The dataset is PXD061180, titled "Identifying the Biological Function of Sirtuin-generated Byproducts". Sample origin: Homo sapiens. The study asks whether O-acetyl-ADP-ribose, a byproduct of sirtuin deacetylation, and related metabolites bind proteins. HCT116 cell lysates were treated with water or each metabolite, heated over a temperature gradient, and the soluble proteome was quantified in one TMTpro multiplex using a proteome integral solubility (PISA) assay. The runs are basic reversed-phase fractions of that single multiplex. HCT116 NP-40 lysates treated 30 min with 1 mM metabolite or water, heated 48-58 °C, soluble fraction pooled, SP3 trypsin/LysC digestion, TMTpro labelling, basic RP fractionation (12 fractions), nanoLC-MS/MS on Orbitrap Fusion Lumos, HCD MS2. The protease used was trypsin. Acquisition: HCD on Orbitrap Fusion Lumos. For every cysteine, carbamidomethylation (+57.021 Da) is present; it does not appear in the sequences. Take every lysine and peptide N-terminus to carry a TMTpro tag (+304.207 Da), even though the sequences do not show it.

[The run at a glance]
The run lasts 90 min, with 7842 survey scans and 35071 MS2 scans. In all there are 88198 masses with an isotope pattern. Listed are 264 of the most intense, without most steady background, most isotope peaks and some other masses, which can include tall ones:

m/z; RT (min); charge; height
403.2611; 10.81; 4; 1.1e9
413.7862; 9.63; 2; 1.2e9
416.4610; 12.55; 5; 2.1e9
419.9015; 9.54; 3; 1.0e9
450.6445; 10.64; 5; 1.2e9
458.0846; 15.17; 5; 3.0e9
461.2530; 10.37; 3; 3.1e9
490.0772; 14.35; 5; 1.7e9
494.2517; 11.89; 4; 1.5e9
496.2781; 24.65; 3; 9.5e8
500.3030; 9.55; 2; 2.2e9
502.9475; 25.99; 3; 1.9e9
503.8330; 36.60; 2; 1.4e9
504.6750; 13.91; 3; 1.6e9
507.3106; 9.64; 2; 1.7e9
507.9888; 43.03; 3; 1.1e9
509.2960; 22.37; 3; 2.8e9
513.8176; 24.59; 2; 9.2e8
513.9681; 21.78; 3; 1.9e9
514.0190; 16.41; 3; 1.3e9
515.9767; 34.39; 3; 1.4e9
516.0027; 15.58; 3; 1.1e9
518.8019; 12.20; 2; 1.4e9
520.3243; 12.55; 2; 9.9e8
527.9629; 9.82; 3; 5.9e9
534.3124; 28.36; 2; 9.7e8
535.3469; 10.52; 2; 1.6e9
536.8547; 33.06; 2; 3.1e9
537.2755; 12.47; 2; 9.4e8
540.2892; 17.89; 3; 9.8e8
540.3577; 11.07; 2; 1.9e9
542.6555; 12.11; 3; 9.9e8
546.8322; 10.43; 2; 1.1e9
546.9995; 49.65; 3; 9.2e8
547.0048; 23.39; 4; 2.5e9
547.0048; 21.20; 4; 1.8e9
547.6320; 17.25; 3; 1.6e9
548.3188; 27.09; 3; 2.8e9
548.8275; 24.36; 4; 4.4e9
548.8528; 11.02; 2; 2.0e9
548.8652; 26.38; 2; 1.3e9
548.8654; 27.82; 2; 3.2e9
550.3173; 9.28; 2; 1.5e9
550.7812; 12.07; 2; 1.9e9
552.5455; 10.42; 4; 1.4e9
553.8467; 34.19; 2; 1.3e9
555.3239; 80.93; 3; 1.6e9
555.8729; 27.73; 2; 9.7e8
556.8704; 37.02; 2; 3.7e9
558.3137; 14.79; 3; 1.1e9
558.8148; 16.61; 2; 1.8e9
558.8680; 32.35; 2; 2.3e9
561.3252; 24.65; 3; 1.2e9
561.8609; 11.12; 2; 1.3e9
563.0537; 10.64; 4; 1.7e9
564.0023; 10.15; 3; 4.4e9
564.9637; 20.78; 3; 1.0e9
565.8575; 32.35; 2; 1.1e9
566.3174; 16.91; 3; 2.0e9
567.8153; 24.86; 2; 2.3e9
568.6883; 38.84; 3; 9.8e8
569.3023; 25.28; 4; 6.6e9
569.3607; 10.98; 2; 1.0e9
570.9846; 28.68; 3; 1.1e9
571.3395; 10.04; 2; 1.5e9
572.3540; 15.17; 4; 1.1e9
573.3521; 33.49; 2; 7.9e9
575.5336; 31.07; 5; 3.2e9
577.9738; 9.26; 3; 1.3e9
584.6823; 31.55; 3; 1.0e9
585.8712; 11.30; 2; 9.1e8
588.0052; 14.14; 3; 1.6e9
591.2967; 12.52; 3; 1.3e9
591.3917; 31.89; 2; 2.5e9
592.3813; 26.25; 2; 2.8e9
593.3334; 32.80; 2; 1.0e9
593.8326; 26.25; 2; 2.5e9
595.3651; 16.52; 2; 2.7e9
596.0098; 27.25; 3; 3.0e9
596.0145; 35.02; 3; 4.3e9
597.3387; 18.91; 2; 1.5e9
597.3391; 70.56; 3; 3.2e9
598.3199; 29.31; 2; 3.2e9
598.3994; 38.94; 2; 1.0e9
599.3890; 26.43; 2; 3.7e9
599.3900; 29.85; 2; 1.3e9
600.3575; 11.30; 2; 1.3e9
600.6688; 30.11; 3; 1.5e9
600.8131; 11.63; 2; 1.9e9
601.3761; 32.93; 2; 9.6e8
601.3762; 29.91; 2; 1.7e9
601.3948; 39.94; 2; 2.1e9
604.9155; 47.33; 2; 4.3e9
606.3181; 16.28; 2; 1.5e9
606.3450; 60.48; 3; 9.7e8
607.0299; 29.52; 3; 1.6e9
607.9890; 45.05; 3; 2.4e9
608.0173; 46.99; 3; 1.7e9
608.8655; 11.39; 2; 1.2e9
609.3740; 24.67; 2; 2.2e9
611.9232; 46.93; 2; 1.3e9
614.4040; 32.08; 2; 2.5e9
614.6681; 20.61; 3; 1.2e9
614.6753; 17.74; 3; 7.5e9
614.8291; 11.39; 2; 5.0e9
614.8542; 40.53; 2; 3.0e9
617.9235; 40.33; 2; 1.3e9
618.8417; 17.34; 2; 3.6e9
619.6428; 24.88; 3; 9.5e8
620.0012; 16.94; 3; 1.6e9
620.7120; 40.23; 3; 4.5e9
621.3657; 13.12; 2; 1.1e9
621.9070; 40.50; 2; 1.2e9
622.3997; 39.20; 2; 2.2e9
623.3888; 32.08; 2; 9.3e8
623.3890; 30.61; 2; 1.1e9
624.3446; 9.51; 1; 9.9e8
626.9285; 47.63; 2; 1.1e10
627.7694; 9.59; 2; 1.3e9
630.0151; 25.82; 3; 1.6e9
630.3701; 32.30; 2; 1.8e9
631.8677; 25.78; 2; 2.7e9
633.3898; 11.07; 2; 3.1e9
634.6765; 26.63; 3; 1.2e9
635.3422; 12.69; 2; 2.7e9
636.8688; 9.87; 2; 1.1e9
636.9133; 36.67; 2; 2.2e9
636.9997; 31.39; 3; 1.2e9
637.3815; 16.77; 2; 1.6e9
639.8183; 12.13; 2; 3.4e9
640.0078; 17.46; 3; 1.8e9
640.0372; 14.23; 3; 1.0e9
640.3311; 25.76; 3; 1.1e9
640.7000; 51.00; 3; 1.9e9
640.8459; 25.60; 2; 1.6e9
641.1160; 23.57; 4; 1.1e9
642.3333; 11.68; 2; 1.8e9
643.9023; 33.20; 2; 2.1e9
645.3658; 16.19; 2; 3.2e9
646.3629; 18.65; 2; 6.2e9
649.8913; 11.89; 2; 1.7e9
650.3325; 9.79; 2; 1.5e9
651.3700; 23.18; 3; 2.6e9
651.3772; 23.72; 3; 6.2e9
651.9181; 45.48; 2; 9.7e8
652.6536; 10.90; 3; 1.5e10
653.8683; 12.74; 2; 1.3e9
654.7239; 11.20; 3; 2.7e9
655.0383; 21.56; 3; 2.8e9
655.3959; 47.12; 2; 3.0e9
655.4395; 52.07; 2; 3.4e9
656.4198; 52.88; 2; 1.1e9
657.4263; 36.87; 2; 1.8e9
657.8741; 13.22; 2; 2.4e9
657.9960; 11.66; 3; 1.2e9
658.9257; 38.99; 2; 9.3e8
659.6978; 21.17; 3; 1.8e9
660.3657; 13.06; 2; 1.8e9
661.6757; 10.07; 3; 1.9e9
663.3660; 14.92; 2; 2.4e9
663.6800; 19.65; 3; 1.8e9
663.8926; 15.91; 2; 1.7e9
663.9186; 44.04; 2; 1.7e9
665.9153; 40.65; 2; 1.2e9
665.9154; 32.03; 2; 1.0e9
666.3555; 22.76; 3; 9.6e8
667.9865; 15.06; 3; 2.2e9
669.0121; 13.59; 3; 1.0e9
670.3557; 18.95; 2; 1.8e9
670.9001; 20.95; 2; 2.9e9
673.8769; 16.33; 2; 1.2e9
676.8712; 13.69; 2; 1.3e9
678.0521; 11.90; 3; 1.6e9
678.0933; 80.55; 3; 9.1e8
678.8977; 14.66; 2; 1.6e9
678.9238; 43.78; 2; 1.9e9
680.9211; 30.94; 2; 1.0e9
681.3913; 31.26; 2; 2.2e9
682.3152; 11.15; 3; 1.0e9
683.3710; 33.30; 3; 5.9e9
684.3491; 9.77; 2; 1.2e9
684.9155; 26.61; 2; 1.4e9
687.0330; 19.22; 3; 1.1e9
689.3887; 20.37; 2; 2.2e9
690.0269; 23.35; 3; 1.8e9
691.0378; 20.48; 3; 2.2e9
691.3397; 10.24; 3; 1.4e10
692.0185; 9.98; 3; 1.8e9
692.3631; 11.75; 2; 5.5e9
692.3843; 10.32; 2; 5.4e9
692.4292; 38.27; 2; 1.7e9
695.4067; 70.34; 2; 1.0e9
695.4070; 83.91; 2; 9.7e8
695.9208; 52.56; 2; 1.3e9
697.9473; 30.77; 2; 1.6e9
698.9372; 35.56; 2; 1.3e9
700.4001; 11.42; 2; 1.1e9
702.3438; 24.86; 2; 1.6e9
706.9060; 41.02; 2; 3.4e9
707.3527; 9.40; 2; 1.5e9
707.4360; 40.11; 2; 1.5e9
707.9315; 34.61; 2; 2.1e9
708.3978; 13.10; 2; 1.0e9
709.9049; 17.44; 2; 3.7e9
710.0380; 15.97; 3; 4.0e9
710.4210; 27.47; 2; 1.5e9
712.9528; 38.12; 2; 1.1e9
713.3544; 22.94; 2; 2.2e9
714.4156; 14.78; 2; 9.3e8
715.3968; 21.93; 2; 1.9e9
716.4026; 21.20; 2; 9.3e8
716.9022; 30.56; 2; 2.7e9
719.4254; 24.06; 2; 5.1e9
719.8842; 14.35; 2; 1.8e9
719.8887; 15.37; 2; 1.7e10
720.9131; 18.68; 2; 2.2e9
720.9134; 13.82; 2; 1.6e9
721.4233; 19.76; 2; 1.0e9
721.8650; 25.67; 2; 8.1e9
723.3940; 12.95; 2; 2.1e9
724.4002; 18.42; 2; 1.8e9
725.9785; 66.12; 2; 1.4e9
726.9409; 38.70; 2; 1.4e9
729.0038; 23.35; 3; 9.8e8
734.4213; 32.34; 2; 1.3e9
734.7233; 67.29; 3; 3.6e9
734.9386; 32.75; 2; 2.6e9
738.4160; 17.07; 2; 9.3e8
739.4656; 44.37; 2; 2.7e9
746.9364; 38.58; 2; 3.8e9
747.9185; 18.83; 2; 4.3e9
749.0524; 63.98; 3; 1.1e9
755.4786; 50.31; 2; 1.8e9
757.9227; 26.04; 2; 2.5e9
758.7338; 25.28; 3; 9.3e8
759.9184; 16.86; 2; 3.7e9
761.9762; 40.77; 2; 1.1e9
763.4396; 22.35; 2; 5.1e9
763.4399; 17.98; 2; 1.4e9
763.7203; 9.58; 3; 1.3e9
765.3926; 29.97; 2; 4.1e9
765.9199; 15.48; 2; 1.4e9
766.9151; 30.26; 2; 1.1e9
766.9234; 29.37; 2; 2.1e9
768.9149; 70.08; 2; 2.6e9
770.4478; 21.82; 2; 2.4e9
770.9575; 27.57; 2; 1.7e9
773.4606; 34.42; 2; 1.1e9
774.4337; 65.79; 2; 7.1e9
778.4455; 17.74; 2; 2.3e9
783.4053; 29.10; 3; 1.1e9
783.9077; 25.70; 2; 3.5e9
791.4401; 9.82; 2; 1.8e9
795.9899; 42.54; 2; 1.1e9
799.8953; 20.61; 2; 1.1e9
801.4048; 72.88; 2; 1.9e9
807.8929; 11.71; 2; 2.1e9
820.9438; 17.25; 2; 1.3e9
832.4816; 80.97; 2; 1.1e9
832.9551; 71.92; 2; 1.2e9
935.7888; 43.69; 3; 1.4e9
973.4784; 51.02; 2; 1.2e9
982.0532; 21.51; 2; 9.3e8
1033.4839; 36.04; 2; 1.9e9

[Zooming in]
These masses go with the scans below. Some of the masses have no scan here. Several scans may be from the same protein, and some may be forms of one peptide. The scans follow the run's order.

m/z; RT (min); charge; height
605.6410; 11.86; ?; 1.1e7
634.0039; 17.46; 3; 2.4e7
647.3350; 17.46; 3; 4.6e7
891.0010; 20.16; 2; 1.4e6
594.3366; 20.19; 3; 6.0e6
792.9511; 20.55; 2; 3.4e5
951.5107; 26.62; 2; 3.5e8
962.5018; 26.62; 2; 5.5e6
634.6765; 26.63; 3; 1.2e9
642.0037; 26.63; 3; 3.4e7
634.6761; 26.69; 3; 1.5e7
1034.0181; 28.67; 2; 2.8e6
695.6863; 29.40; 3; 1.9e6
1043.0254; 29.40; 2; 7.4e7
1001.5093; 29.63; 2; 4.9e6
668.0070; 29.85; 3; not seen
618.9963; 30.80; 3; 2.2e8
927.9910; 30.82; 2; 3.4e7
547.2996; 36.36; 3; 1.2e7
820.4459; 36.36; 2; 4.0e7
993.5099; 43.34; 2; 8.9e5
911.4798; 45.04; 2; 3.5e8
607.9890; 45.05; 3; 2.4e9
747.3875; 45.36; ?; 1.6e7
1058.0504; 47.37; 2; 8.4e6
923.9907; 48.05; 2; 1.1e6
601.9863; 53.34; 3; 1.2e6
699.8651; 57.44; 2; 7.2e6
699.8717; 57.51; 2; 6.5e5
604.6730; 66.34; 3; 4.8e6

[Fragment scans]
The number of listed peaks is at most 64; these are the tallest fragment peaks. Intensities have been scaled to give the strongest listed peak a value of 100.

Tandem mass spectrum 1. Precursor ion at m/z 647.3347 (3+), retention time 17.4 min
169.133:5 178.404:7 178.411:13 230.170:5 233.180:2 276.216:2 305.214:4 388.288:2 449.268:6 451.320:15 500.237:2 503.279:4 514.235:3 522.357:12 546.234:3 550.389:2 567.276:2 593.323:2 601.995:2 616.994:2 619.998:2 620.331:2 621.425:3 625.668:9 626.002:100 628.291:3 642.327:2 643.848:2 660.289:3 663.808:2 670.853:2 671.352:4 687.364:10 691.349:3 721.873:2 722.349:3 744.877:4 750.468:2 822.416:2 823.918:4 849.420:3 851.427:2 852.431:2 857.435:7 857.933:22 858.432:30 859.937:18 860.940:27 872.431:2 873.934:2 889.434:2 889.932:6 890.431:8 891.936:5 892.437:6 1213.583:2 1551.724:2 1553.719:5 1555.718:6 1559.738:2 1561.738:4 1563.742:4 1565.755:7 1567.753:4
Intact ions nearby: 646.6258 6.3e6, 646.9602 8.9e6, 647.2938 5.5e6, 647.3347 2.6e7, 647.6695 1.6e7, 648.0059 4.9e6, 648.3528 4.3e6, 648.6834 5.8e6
Proposed sequence: M[Oxidation]DSTANEVEAVK and a sodium ion in place of a proton (+21.982 Da), position not fixed by the fragments (about even, 40%)
From: Protein disulfide-isomerase (P4HB, P07237), if the peptide is right
Labelled peaks: 305.214 is intact tag | 451.320 is y1 | 503.279 is b2-64 | 550.389 is y2 | 567.276 is b2 | 593.323 is y8^2+ | 621.425 is y3 | 626.002 is prec-64^3+ | 643.848 is y9^2+ | 687.364 is y10^2+ | 744.877 is y11^2+ | 750.468 is y4

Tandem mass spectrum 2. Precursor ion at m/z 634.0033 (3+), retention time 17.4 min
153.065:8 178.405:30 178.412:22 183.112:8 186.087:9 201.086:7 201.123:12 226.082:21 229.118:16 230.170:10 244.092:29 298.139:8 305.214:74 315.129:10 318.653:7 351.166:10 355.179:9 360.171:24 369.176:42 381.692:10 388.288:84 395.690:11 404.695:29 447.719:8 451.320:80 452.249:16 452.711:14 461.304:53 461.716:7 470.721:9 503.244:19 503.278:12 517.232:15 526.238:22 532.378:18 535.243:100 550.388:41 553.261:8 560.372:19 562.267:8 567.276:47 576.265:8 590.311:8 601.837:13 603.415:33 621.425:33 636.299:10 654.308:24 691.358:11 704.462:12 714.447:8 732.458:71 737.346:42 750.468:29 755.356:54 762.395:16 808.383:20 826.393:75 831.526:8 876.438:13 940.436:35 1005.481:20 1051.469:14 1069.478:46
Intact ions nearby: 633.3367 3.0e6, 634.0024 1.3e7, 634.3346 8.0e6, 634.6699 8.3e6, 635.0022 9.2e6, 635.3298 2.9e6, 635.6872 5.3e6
Proposed sequence: M[Oxidation]DSTANEVE[Dehydrated]AVK (highly likely, 85%)
From: Protein disulfide-isomerase (P4HB, P07237)
Labelled peaks: 305.214 is intact tag | 315.129 is int. ANE | 451.320 is y1 | 452.249 is b1 | 503.278 is b2-64 | 532.378 is y2-18 | 550.388 is y2 | 567.276 is b2 | 590.311 is b3-64 | 603.415 is y3-18 | 621.425 is y3 | 636.299 is b3-18 | 654.308 is b3 | 691.358 is b4-64 | 714.447 is y4-18 | 732.458 is y4 | 737.346 is b4-18 | 755.356 is b4 | 762.395 is b5-64 | 808.383 is b5-18 | 826.393 is b5 | 831.526 is y5 | 876.438 is b6-64 | 940.436 is b6 | 1005.481 is b7-64 | 1051.469 is b7-18 | 1069.478 is b7

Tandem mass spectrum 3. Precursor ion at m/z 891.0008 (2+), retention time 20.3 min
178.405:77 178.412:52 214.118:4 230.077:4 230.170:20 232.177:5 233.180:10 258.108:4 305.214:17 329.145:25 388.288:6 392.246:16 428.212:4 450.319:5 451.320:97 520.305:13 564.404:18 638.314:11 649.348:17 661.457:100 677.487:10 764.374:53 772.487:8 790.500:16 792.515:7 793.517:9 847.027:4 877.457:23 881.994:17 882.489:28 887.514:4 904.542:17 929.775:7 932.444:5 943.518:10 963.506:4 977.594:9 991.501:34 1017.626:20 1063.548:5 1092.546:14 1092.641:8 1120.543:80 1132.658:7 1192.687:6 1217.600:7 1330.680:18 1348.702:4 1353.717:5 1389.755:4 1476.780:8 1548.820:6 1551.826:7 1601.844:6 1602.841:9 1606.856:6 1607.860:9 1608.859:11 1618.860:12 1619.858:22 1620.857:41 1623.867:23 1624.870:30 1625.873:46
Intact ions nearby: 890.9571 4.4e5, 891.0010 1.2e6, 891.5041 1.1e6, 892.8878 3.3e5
Proposed sequence: SQEDLNEPIK (almost certain, 99%)
From: CLIP-associating protein 1 (CLASP1, Q7Z460)
Labelled peaks: 258.108 is int. QE | 305.214 is intact tag | 392.246 is b1 | 451.320 is y1 | 520.305 is b2 | 564.404 is y2 | 649.348 is b3 | 661.457 is y3 | 764.374 is b4 | 772.487 is y4-18 | 790.500 is y4 | 877.457 is b5 | 881.994 is prec-18^2+ | 882.489 is prec-17^2+ | 887.514 is y5-17 | 904.542 is y5 | 963.506 is a6 | 991.501 is b6 | 1017.626 is y6 | 1092.546 is a7 | 1120.543 is b7 | 1132.658 is y7 | 1217.600 is b8 | 1330.680 is b9 | 1389.755 is y9

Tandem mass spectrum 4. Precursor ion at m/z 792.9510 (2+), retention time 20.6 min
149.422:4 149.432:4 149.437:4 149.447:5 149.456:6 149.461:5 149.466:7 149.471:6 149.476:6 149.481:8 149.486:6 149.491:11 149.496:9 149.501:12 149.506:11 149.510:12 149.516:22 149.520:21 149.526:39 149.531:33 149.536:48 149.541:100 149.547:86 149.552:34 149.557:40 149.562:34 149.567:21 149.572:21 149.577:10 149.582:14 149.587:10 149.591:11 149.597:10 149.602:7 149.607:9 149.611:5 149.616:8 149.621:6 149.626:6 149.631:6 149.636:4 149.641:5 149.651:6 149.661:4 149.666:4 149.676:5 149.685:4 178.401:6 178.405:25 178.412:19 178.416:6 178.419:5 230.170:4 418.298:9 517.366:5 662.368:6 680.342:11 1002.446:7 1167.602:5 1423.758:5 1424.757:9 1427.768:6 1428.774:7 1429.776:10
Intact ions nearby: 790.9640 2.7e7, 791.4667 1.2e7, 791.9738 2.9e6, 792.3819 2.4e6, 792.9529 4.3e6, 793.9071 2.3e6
Proposed sequence: LVETEEEK (highly likely, 85%)
From: Rab GTPase-activating protein 1-like, isoform 10 (RABGAP1L, B7ZAP0)
Labelled peaks: 418.298 is b1 | 517.366 is b2 | 1167.602 is y7

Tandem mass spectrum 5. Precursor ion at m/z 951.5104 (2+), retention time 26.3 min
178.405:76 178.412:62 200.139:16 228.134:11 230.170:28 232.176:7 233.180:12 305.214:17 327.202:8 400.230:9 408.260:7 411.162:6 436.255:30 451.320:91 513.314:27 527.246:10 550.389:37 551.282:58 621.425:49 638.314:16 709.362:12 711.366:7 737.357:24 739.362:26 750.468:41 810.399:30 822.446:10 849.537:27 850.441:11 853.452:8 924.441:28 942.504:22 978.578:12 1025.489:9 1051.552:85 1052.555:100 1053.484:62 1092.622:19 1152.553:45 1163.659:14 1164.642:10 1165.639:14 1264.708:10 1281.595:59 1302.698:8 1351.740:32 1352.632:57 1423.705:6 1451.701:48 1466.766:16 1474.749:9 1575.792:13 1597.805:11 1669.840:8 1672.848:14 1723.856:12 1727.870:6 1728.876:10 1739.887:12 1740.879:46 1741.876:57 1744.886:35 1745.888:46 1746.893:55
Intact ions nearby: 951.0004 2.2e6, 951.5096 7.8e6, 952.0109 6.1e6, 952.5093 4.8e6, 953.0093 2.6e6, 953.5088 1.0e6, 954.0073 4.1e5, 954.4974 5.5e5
Compared with scan 2, this peptide measures about 2.02 Da heavier. Recurring here: scan 2's y1, y2 and y3.
Proposed sequence: MDSTANEVEAVK (almost certain, 99%)
From: Protein disulfide-isomerase (P4HB, P07237)
Labelled peaks: 305.214 is intact tag | 408.260 is a1 | 436.255 is b1 | 451.320 is y1 | 550.389 is y2 | 551.282 is b2 | 621.425 is y3 | 638.314 is b3 | 711.366 is a4 | 739.362 is b4 | 750.468 is y4 | 810.399 is b5 | 849.537 is y5 | 924.441 is b6 | 942.504 is prec-18^2+ | 978.578 is y6 | 1025.489 is a7 | 1053.484 is b7 | 1092.622 is y7 | 1152.553 is b8 | 1163.659 is y8 | 1264.708 is y9 | 1281.595 is b9 | 1351.740 is y10 | 1352.632 is b10 | 1423.705 is a11 | 1451.701 is b11 | 1466.766 is y11

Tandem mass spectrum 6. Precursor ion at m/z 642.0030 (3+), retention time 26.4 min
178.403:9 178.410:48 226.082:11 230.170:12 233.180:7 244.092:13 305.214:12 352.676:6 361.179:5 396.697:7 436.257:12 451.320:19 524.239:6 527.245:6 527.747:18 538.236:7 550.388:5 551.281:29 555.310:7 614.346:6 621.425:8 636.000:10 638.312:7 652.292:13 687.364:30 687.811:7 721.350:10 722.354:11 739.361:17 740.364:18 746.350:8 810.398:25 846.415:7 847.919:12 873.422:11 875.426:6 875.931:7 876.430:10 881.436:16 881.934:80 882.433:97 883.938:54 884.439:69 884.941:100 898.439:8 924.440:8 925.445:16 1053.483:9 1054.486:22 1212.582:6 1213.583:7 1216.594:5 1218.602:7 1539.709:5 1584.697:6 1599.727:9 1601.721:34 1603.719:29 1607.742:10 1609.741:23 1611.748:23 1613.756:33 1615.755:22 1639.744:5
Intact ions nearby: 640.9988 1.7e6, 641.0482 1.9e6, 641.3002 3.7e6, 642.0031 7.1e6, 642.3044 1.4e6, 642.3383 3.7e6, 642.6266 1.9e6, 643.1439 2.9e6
Compared with scan 5, this peptide measures about 21.98 Da heavier. The peaks in common include that scan's b3, b4, b5, b6, b7, y1, y2 and y3.
Proposed sequence: MDSTANEVEAVK and a sodium ion in place of a proton (+21.982 Da), position not fixed by the fragments (highly likely, 90%)
From: Protein disulfide-isomerase (P4HB, P07237)
Labelled peaks: 305.214 is intact tag | 436.257 is b1 | 451.320 is y1 | 550.388 is y2 | 551.281 is b2 | 621.425 is y3 | 636.000 is prec-18^3+ | 638.312 is b3 | 687.364 is y10^2+ | 721.350 is b4-18 | 739.361 is b4 | 810.398 is b5 | 924.440 is b6 | 1053.483 is b7

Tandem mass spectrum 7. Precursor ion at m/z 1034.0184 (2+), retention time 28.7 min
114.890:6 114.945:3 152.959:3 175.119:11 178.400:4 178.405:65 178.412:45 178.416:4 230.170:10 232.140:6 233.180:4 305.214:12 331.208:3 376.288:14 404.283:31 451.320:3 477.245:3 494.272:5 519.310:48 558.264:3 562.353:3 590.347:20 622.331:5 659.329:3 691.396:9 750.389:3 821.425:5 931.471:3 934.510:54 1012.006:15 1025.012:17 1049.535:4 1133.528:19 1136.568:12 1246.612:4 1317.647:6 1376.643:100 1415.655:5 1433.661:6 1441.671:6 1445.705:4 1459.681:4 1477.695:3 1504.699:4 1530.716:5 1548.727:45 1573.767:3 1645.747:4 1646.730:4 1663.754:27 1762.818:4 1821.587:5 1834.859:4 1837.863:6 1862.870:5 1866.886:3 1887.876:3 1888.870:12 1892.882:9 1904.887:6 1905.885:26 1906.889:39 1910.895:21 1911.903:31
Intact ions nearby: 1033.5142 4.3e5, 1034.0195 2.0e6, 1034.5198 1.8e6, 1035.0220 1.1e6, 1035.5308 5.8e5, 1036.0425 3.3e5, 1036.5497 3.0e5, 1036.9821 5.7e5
Proposed sequence: VDATE[Dehydrated]ESDLAQQYGVR (about even, 45%); VDATEE[Dehydrated]SDLAQQYGVR (about even, 45%)
The doubt is over which residue is modified.
From: Protein disulfide-isomerase (P4HB, P07237)
Labelled peaks for the leading candidate: 175.119 is y1 | 305.214 is intact tag | 331.208 is y3 | 376.288 is a1 | 404.283 is b1 | 477.245 is y4-17 | 494.272 is y4 | 519.310 is b2 | 562.353 is a3 | 590.347 is b3 | 622.331 is y5 | 691.396 is b4 | 750.389 is y6 | 821.425 is y7 | 931.471 is b6 | 934.510 is y8 | 1025.012 is prec-18^2+ | 1049.535 is y9 | 1133.528 is b8 | 1136.568 is y10 | 1246.612 is b9 | 1317.647 is b10 | 1376.643 is y12 | 1445.705 is b11 | 1459.681 is y13-18 | 1477.695 is y13 | 1530.716 is y14-18 | 1548.727 is y14 | 1573.767 is b12 | 1645.747 is y15-18 | 1646.730 is y15-17 | 1663.754 is y15

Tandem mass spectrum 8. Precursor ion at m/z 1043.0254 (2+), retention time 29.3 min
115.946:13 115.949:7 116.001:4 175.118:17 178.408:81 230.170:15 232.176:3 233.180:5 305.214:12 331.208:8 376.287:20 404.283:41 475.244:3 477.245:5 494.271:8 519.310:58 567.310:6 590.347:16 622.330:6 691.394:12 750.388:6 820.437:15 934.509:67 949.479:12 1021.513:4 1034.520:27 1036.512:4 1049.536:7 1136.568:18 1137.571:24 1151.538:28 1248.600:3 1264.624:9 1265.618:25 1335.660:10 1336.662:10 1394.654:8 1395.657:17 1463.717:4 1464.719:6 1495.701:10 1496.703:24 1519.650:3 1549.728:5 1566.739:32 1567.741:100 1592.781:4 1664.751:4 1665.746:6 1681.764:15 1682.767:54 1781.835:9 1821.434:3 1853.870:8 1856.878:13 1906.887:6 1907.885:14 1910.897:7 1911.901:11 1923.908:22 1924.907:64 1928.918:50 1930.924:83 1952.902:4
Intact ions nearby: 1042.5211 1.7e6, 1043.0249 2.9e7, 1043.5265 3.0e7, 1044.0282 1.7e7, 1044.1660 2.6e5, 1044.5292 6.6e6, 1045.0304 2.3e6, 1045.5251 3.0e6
Proposed sequence: VDATEESDLAQQYGVR (almost certain, 99%)
From: Protein disulfide-isomerase (P4HB, P07237)
Labelled peaks: 175.118 is y1 | 305.214 is intact tag | 331.208 is y3 | 376.287 is a1 | 404.283 is b1 | 477.245 is y4-17 | 494.271 is y4 | 519.310 is b2 | 590.347 is b3 | 622.330 is y5 | 691.394 is b4 | 750.388 is y6 | 820.437 is b5 | 934.509 is y8 | 949.479 is b6 | 1034.520 is prec-17^2+ | 1036.512 is b7 | 1049.536 is y9 | 1136.568 is y10 | 1137.571 is y10 M+1 | 1151.538 is b8 | 1264.624 is b9 | 1265.618 is y11 | 1335.660 is b10 | 1336.662 is b10 M+1 | 1394.654 is y12 | 1463.717 is b11 | 1464.719 is b11 M+1 | 1495.701 is y13 | 1566.739 is y14 | 1664.751 is y15-17 | 1665.746 is y15-17 M+1 | 1681.764 is y15

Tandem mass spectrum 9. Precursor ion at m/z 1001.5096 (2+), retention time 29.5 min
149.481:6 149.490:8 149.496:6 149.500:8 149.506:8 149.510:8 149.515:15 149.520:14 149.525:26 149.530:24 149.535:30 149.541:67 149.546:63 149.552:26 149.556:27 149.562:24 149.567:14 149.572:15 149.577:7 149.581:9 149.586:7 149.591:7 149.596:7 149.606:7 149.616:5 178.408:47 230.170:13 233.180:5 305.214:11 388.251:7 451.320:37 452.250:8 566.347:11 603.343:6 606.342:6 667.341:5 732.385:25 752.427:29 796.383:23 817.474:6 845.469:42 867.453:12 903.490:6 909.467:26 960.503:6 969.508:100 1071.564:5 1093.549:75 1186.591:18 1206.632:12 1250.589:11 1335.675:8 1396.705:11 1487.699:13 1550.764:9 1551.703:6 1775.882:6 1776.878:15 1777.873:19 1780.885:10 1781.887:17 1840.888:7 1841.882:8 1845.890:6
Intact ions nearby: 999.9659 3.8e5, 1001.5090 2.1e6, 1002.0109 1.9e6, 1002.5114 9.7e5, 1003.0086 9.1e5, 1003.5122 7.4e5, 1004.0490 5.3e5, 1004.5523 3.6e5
Proposed sequence: M[Oxidation]SQELPEDWDK (almost certain, 99%)
From: Protein disulfide-isomerase (P4HB, P07237)
Labelled peaks: 305.214 is intact tag | 451.320 is y1 | 452.250 is b1 | 566.347 is y2 | 603.343 is b3-64 | 667.341 is b3 | 732.385 is b4-64 | 752.427 is y3 | 796.383 is b4 | 845.469 is b5-64 | 867.453 is y4 | 909.467 is b5 | 969.508 is prec-64^2+ | 1071.564 is b7-64 | 1093.549 is y6 | 1186.591 is b8-64 | 1206.632 is y7 | 1250.589 is b8 | 1335.675 is y8 | 1487.699 is b10-64 | 1550.764 is y10 | 1551.703 is b10

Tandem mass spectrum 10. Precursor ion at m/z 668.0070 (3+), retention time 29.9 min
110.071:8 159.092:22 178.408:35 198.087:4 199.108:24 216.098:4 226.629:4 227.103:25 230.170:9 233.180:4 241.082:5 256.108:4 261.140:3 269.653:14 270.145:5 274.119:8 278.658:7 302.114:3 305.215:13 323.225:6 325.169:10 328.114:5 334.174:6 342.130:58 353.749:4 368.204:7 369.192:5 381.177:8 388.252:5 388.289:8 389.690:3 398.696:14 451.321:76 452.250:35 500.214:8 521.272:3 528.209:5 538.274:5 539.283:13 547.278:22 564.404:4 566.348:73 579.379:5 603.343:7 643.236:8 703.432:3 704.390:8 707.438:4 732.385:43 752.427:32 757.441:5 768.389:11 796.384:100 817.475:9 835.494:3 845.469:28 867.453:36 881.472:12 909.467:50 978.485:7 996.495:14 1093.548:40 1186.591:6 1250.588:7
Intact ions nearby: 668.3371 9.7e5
Same neutral mass as scan 9, in a different charge state and at about the same time. Recurring here: that scan's b4, b5, b8, y1, y2, y3, y4 and y6.
Proposed sequence: M[Oxidation]SQELPEDWDK (almost certain, 99%)
From: Protein disulfide-isomerase (P4HB, P07237)
Labelled peaks: 159.092 is Imm-W | 198.087 is int. SQ-18 | 199.108 is int. PE-28 | 216.098 is int. SQ | 227.103 is int. PE | 274.119 is int. DW-28 | 302.114 is int. DW | 305.215 is intact tag | 342.130 is int. PED | 368.204 is y3-17^2+ | 451.321 is y1 | 452.250 is b1 | 521.272 is b2-18 | 528.209 is int. PEDW | 538.274 is y6-18^2+ | 539.283 is b2 | 547.278 is y6^2+ | 566.348 is y2 | 603.343 is b3-64 | 643.236 is int. PEDWD | 732.385 is b4-64 | 752.427 is y3 | 768.389 is a4 | 796.384 is b4 | 845.469 is b5-64 | 867.453 is y4 | 881.472 is a5 | 909.467 is b5 | 978.485 is y5-18 | 996.495 is y5 | 1093.548 is y6 | 1186.591 is b8-64 | 1250.588 is b8

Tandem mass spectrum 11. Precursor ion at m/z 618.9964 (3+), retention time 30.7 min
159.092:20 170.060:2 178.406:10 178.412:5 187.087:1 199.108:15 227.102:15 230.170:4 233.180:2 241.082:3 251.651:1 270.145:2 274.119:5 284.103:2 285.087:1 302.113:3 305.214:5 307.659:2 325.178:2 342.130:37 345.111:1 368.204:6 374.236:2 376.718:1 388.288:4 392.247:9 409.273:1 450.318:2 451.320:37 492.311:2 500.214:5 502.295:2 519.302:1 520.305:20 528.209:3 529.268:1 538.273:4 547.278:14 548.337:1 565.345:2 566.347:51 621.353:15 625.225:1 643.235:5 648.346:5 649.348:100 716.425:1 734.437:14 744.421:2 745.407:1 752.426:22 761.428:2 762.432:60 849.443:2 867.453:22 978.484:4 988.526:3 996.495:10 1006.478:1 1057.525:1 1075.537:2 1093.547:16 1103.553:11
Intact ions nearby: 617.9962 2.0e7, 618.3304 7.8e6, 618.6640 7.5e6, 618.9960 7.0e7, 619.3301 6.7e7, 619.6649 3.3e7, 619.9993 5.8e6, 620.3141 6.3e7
Against scan 10, this peptide measures about 147.03 Da lighter. The peaks in common include scan 10's y1, y2, y3, y4, y5, y6 and y6^2+. Shifted by that mass: that scan's b2 to 392.247 (b1 here), b4 to 649.348 (b3 here), b5 to 762.432 (b4 here), b8 to 1103.553 (b7 here).
Proposed sequence: SQELPEDWDK (almost certain, 99%)
From: Protein disulfide-isomerase (P4HB, P07237)
Labelled peaks: 159.092 is Imm-W | 199.108 is int. PE-28 | 227.102 is int. PE | 274.119 is int. DW-28 | 302.113 is int. DW | 305.214 is intact tag | 342.130 is int. PED | 368.204 is y3-17^2+ | 376.718 is y3^2+ | 392.247 is b1 | 451.320 is y1 | 492.311 is a2 | 502.295 is b2-18 | 520.305 is b2 | 528.209 is int. PEDW | 538.273 is y6-18^2+ | 547.278 is y6^2+ | 548.337 is y2-18 | 566.347 is y2 | 621.353 is a3 | 643.235 is int. PEDWD | 649.348 is b3 | 734.437 is a4 | 744.421 is b4-18 | 745.407 is b4-17 | 752.426 is y3 | 762.432 is b4 | 849.443 is y4-18 | 867.453 is y4 | 978.484 is y5-18 | 988.526 is b6 | 996.495 is y5 | 1075.537 is y6-18 | 1093.547 is y6 | 1103.553 is b7

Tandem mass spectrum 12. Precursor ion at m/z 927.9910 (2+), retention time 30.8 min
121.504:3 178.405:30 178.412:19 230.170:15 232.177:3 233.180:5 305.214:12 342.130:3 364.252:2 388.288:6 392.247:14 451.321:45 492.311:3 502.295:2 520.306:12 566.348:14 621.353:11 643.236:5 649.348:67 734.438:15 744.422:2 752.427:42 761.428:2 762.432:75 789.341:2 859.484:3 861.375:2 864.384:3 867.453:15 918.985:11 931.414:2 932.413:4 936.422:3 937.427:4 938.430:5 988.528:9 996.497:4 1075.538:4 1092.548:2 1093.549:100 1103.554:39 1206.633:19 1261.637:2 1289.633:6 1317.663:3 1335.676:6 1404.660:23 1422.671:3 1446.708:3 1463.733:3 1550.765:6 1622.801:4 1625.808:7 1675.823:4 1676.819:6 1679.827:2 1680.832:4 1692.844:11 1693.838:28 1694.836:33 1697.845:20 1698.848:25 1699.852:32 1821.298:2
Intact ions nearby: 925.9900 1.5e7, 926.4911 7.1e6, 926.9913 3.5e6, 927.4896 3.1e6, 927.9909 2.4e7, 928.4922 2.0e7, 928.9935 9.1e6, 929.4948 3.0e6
Same neutral mass as scan 11, at another charge and at about the same time. The peaks in common include scan 11's b6, b7, y1, y2, y3, y4, y5 and y6.
Proposed sequence: SQELPEDWDK (almost certain, 99%)
From: Protein disulfide-isomerase (P4HB, P07237)
Labelled peaks: 305.214 is intact tag | 342.130 is int. PED | 364.252 is a1 | 392.247 is b1 | 451.321 is y1 | 492.311 is a2 | 502.295 is b2-18 | 520.306 is b2 | 566.348 is y2 | 621.353 is a3 | 643.236 is int. PEDWD | 649.348 is b3 | 734.438 is a4 | 744.422 is b4-18 | 752.427 is y3 | 762.432 is b4 | 859.484 is b5 | 867.453 is y4 | 918.985 is prec-18^2+ | 988.528 is b6 | 996.497 is y5 | 1075.538 is y6-18 | 1093.549 is y6 | 1103.554 is b7 | 1206.633 is y7 | 1261.637 is a8 | 1289.633 is b8 | 1317.663 is y8-18 | 1335.676 is y8 | 1404.660 is b9 | 1446.708 is y9-17 | 1463.733 is y9

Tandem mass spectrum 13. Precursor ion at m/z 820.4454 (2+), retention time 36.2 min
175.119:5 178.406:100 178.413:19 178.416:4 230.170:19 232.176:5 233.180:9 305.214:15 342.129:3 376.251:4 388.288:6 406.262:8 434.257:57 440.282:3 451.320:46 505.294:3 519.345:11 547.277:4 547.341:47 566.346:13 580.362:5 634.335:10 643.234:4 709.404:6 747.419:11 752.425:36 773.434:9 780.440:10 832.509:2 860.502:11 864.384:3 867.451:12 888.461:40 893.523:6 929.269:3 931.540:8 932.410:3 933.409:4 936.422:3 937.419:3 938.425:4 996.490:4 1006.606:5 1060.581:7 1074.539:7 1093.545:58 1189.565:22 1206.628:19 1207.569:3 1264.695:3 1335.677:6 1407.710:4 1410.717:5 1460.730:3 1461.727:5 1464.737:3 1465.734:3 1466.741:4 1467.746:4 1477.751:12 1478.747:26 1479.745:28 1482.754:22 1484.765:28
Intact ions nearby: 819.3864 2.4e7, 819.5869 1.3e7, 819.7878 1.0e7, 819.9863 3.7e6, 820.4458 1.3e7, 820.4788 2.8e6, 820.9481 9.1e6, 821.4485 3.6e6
Against scan 11, this peptide measures about 215.09 Da lighter. Recurring here: that scan's y1, y2, y3, y4, y5, y6 and y6^2+. Moved by the same mass: scan 11's b3 to 434.257 (b1 here), b4 to 547.341 (b2 here), b6 to 773.434 (b4 here), b7 to 888.461 (b5 here).
Proposed sequence: ELPEDWDK (almost certain, 99%)
From: Protein disulfide-isomerase (P4HB, P07237)
Labelled peaks: 305.214 is intact tag | 342.129 is int. PED | 406.262 is a1 | 434.257 is b1 | 451.320 is y1 | 519.345 is a2 | 547.277 is y6^2+ | 547.341 is b2 | 566.346 is y2 | 643.234 is int. PEDWD | 752.425 is y3 | 773.434 is b4 | 867.451 is y4 | 888.461 is b5 | 996.490 is y5 | 1074.539 is b6 | 1093.545 is y6 | 1189.565 is b7 | 1206.628 is y7

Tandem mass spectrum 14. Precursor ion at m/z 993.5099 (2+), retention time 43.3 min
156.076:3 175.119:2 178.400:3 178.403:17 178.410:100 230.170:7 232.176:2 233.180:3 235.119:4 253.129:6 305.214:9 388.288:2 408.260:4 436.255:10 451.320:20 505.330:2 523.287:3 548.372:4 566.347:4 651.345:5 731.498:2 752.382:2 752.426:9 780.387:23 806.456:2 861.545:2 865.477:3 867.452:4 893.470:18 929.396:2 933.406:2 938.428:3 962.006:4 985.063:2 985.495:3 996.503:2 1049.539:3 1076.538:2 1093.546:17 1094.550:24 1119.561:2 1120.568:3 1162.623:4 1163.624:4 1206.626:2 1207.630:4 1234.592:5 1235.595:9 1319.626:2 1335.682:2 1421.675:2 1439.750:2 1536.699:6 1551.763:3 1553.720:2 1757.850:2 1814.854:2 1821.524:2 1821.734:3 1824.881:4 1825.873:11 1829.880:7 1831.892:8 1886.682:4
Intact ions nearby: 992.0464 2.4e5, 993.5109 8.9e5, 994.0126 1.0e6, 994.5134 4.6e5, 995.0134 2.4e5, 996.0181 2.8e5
Against scan 10, the neutral mass is about 15.99 Da lighter. The peaks in common include that scan's y1, y2, y3, y4, y5 and y6. Moved by the same mass: that scan's b1 to 436.255, b2 to 523.287, b4 to 780.387, b5 to 893.470, b8 to 1234.592.
Proposed sequence: MSQELPEDWDK (almost certain, 99%)
From: Protein disulfide-isomerase (P4HB, P07237)
Labelled peaks: 305.214 is intact tag | 408.260 is a1 | 436.255 is b1 | 451.320 is y1 | 523.287 is b2 | 566.347 is y2 | 651.345 is b3 | 752.426 is y3 | 780.387 is b4 | 865.477 is a5 | 867.452 is y4 | 893.470 is b5 | 996.503 is y5 | 1093.546 is y6 | 1119.561 is b7 | 1206.626 is y7 | 1234.592 is b8 | 1335.682 is y8

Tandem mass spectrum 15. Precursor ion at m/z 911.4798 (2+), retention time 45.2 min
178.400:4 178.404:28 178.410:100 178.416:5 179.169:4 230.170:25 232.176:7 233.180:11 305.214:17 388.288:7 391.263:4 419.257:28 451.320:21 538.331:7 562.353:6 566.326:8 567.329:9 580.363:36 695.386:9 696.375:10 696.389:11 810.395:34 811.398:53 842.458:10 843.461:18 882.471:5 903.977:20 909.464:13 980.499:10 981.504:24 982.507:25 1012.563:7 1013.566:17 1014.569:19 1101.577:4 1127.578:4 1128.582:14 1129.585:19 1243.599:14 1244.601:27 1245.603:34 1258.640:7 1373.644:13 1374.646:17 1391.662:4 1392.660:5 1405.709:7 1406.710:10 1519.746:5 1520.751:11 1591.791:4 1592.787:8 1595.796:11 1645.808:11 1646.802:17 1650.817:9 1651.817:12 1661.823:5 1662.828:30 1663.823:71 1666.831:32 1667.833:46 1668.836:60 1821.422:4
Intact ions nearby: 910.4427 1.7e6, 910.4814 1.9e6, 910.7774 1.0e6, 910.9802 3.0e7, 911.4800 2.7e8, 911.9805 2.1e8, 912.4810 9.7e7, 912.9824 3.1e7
Proposed sequence: NFEDVAFDEK (almost certain, 99%)
From: Protein disulfide-isomerase (P4HB, P07237)
Labelled peaks: 305.214 is intact tag | 391.263 is a1 | 419.257 is b1 | 451.320 is y1 | 538.331 is a2 | 562.353 is y2-18 | 566.326 is b2 | 580.363 is y2 | 695.386 is y3 | 810.395 is b4 | 842.458 is y4 | 909.464 is b5 | 980.499 is b6 | 1012.563 is y6 | 1127.578 is b7

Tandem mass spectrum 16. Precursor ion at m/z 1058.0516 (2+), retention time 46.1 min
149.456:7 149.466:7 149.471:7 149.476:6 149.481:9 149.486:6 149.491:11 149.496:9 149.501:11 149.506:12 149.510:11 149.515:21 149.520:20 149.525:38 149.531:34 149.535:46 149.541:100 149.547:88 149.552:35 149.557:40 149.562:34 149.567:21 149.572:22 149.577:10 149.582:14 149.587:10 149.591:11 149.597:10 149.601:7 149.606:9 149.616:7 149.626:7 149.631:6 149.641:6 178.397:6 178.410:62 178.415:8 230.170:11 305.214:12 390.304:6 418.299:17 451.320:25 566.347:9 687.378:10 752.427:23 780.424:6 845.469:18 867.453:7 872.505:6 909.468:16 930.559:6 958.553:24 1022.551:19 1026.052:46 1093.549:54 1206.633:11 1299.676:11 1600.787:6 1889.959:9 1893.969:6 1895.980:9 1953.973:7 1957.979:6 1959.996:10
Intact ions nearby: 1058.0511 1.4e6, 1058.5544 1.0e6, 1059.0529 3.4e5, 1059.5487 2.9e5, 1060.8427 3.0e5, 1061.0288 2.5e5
Relative to scan 9, the neutral mass is about 113.08 Da heavier. The peaks in common include scan 9's y1, y2, y3, y4, y6 and y7. Shifted by that mass: scan 9's b3 to 780.424 (b4 here), b4 to 909.468 (b5 here), b5 to 1022.551 (b6 here).
Proposed sequence: LM[Oxidation]SQELPEDWDK (almost certain, 99%)
From: Protein disulfide-isomerase (P4HB, P07237)
Labelled peaks: 305.214 is intact tag | 390.304 is a1 | 418.299 is b1 | 451.320 is y1 | 566.347 is y2 | 752.427 is y3 | 780.424 is b4 | 845.469 is b5-64 | 867.453 is y4 | 909.468 is b5 | 958.553 is b6-64 | 1022.551 is b6 | 1026.052 is prec-64^2+ | 1093.549 is y6 | 1206.633 is y7 | 1299.676 is b9-64 | 1600.787 is b11-64

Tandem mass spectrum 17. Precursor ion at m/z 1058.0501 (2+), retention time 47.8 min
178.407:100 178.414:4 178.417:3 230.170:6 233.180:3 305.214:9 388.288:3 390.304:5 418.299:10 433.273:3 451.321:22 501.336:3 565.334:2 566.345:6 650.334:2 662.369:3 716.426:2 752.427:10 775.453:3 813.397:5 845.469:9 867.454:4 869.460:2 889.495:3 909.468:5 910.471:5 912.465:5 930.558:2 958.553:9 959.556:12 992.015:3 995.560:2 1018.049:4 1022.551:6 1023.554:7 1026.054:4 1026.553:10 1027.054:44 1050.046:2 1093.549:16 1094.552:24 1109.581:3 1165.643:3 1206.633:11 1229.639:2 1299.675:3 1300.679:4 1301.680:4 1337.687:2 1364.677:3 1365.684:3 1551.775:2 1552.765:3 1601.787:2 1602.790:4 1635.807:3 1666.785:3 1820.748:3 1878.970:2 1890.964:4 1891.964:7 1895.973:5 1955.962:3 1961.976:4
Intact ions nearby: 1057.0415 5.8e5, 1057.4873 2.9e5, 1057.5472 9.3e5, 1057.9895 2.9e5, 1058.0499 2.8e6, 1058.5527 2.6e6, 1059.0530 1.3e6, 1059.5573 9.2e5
The same precursor as scan 16, but 2 min later. The peaks in common include that scan's b5, b6, y1, y2, y3, y4, y6 and y7.
Proposed sequence: LM[Oxidation]SQELPEDWDK (almost certain, 99%)
From: Protein disulfide-isomerase (P4HB, P07237)
Labelled peaks: 305.214 is intact tag | 390.304 is a1 | 418.299 is b1 | 451.321 is y1 | 501.336 is b2-64 | 565.334 is b2 | 566.345 is y2 | 716.426 is b4-64 | 752.427 is y3 | 845.469 is b5-64 | 867.454 is y4 | 909.468 is b5 | 910.471 is b5 M+1 | 958.553 is b6-64 | 1022.551 is b6 | 1023.554 is b6 M+1 | 1026.054 is prec-64^2+ | 1026.553 is prec-64^2+ M+1 | 1093.549 is y6 | 1206.633 is y7 | 1299.675 is b9-64 | 1300.679 is b9-64 M+1 | 1301.680 is b9-64 M+2

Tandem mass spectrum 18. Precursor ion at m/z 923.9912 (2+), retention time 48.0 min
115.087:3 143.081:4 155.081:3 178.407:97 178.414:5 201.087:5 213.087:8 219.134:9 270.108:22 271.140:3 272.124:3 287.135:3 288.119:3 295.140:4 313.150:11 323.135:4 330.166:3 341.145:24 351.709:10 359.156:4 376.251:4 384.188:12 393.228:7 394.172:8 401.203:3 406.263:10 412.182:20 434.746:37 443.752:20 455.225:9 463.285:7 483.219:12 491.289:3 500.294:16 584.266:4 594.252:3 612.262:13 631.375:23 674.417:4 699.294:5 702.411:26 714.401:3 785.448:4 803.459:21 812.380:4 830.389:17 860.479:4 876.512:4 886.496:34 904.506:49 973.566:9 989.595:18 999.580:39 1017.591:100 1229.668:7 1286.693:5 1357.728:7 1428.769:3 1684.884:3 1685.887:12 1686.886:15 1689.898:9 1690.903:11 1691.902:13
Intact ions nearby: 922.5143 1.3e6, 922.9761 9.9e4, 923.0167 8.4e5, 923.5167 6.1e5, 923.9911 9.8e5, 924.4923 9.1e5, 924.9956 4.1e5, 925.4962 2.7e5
Proposed sequence: TGPAATTLPDGAAAESL (almost certain, 99%)
From: Protein disulfide-isomerase (P4HB, P07237)
Labelled peaks: 115.087 is int. AA-28 | 143.081 is int. AA | 155.081 is int. GP | 201.087 is int. AE | 213.087 is int. PD | 219.134 is y2 | 270.108 is int. PDG | 271.140 is int. GAAA | 272.124 is int. AAE | 288.119 is int. AES | 330.166 is y3-18 | 341.145 is int. PDGA | 359.156 is int. AAES | 401.203 is y4-18 | 406.263 is b1 | 412.182 is int. PDGAA | 463.285 is b2 | 483.219 is int. PDGAAA | 631.375 is b4 | 674.417 is a5 | 702.411 is b5 | 785.448 is b6-18 | 803.459 is b6 | 812.380 is y9-18 | 830.389 is y9 | 876.512 is a7 | 886.496 is b7-18 | 904.506 is b7 | 989.595 is a8 | 999.580 is b8-18 | 1017.591 is b8 | 1229.668 is b10 | 1286.693 is b11 | 1357.728 is b12 | 1428.769 is b13

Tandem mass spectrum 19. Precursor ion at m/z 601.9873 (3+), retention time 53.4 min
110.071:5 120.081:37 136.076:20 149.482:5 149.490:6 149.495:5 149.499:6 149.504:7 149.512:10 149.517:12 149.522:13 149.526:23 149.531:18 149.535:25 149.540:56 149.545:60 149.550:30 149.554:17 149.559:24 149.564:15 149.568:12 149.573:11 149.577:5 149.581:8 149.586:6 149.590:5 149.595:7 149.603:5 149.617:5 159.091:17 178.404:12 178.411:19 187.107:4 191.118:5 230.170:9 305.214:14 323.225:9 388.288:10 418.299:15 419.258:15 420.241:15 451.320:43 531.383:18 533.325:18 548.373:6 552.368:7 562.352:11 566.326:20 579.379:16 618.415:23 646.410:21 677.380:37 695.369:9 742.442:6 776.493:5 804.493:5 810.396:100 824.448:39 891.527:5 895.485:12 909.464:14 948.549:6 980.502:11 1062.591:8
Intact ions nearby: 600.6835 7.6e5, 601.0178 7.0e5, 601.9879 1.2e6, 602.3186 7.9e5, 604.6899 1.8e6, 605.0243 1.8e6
Against scan 15, the neutral mass is about 18.00 Da lighter. Recurring here: that scan's b1, b2, b4, b5, b6 and y1. Moved by the same mass: scan 15's y3 to 677.380, y4 to 824.448.
Proposed sequence: NFEDVAFD[Dehydrated]EK (about even, 55%); NFEDVAFDE[Dehydrated]K (less likely, 35%)
The doubt is over which residue is modified.
From: Protein disulfide-isomerase (P4HB, P07237)
Labelled peaks for the leading candidate: 120.081 is Imm-F | 305.214 is intact tag | 419.258 is b1 | 451.320 is y1 | 562.352 is y2-18 | 566.326 is b2 | 677.380 is y3 | 695.369 is b3 | 810.396 is b4 | 824.448 is y4 | 895.485 is y5 | 909.464 is b5 | 980.502 is b6

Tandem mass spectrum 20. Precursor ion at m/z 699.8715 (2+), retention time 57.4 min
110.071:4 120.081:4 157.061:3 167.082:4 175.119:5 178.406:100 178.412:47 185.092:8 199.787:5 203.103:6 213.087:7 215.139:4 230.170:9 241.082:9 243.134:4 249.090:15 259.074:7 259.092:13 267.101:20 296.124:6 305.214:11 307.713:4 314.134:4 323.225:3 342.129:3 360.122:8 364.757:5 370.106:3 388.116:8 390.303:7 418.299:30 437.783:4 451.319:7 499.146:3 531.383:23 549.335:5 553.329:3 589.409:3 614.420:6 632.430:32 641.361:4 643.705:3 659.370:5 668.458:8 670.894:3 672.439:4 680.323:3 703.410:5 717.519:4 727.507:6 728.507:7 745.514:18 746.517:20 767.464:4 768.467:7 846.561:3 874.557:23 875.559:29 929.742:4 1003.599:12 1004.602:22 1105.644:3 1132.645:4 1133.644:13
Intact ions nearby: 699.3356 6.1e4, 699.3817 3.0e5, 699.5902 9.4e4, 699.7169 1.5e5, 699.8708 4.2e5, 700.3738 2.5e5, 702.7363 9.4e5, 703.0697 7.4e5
Proposed sequence: LITLEEEM[Oxidation]T (almost certain, 99%)
From: Protein disulfide-isomerase (P4HB, P07237)
Labelled peaks: 203.103 is y2-64 | 249.090 is y2-18 | 267.101 is y2 | 305.214 is intact tag | 390.303 is a1 | 418.299 is b1 | 531.383 is b2 | 614.420 is b3-18 | 632.430 is b3 | 717.519 is a4 | 727.507 is b4-18 | 745.514 is b4 | 846.561 is a5 | 874.557 is b5 | 1003.599 is b6 | 1132.645 is b7

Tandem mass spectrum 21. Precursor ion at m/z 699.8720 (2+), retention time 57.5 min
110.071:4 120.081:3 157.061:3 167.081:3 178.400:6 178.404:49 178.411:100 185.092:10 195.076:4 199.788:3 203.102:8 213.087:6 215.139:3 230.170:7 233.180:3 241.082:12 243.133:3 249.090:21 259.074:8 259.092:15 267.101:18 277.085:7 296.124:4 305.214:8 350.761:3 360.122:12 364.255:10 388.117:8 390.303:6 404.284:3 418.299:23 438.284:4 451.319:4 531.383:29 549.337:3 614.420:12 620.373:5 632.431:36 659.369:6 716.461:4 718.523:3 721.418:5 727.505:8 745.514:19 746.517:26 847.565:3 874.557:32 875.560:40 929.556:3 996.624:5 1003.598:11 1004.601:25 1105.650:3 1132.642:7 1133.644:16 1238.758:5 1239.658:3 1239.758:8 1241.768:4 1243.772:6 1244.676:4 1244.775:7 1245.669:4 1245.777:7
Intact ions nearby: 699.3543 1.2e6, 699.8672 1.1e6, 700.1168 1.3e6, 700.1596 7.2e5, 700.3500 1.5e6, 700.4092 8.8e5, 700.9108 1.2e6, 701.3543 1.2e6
Same precursor as scan 20 and at about the same time. Shared peaks include scan 20's b1, b2, b3, b4, b5, b6, b7 and y2.
Proposed sequence: LITLEEEM[Oxidation]T (almost certain, 99%)
From: Protein disulfide-isomerase (P4HB, P07237)
Labelled peaks: 203.102 is y2-64 | 249.090 is y2-18 | 267.101 is y2 | 305.214 is intact tag | 390.303 is a1 | 418.299 is b1 | 531.383 is b2 | 614.420 is b3-18 | 632.431 is b3 | 727.505 is b4-18 | 745.514 is b4 | 874.557 is b5 | 1003.598 is b6 | 1132.642 is b7

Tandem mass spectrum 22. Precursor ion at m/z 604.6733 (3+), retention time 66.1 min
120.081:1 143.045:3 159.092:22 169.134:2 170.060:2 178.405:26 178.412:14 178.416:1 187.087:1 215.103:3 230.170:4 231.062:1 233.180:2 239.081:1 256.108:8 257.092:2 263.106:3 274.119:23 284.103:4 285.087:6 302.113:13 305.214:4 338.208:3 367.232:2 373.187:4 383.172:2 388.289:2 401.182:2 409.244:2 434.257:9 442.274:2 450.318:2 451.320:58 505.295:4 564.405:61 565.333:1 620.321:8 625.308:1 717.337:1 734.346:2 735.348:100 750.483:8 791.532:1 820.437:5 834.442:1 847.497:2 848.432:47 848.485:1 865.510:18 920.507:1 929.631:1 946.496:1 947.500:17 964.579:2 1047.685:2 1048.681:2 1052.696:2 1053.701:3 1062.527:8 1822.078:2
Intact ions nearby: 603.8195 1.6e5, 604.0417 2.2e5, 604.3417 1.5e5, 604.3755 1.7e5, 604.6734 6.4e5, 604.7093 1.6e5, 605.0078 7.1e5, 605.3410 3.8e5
Proposed sequence: EADDIVN[Deamidated]WLK (almost certain, 99%)
From: Protein disulfide-isomerase (P4HB, P07237)
Labelled peaks: 159.092 is Imm-W | 215.103 is int. VN[Deamidated] | 231.062 is int. DD | 274.119 is int. N[Deamidated]W-28 | 302.113 is int. N[Deamidated]W | 305.214 is intact tag | 367.232 is y3-17^2+ | 401.182 is int. VN[Deamidated]W | 434.257 is b1 | 451.320 is y1 | 505.295 is b2 | 564.405 is y2 | 620.321 is b3 | 717.337 is b4-18 | 735.348 is b4 | 750.483 is y3 | 820.437 is a5 | 847.497 is y4-18 | 848.432 is b5 | 848.485 is y4-17 | 865.510 is y4 | 947.500 is b6 | 964.579 is y5 | 1062.527 is b7

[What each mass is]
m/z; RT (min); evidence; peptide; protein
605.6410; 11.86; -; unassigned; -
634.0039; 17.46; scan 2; M[Oxidation]DSTANEVE[Dehydrated]AVK; P4HB
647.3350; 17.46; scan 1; M[Oxidation]DSTANEVEAVK with a sodium ion in place of a proton (+21.982 Da); the site is not settled (only a guess); P4HB, if the peptide is right
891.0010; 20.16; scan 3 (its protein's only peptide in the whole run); SQEDLNEPIK; CLASP1 (rests on one peptide)
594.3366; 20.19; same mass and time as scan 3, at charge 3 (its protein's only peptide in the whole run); SQEDLNEPIK; CLASP1 (rests on one peptide)
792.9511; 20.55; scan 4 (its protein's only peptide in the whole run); LVETEEEK; RABGAP1L (rests on one peptide)
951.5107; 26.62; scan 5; MDSTANEVEAVK; P4HB
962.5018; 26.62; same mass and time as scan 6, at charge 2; MDSTANEVEAVK with a sodium ion in place of a proton (+21.982 Da); the site is not settled; P4HB
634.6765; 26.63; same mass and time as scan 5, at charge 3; MDSTANEVEAVK; P4HB
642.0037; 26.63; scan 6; MDSTANEVEAVK plus a sodium ion in place of a proton (+21.982 Da), site not determined; P4HB
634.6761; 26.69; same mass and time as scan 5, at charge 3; MDSTANEVEAVK; P4HB
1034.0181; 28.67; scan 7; VDATE[Dehydrated]ESDLAQQYGVR (site uncertain); P4HB
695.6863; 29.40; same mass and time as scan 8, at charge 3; VDATEESDLAQQYGVR; P4HB
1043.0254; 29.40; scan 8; VDATEESDLAQQYGVR; P4HB
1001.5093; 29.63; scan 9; M[Oxidation]SQELPEDWDK; P4HB
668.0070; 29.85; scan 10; M[Oxidation]SQELPEDWDK; P4HB
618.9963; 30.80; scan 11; SQELPEDWDK; P4HB
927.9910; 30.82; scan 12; SQELPEDWDK; P4HB
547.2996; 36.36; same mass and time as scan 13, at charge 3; ELPEDWDK; P4HB
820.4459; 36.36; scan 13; ELPEDWDK; P4HB
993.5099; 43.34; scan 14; MSQELPEDWDK; P4HB
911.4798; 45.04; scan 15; NFEDVAFDEK; P4HB
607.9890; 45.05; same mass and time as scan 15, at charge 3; NFEDVAFDEK; P4HB
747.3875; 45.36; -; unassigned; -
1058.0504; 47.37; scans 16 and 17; LM[Oxidation]SQELPEDWDK; P4HB
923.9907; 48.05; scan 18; TGPAATTLPDGAAAESL; P4HB
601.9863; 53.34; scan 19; NFEDVAFD[Dehydrated]EK (site uncertain); P4HB
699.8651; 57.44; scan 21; LITLEEEM[Oxidation]T; P4HB
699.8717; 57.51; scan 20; LITLEEEM[Oxidation]T; P4HB
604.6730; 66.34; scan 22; EADDIVN[Deamidated]WLK; P4HB

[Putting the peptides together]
- Scans 2, 5, 6, 7, 8, 9, 10, 11, 12, 13, 14, 15, 16, 17, 18, 19, 20, 21 and 22: 10 peptides of Protein disulfide-isomerase (P4HB, P07237). These scans cover residues 82-97, 121-130, 133-149, 317-325, 355-366, 376-385 and 425-436 of its 508 residues. Scan 1 may belong here too.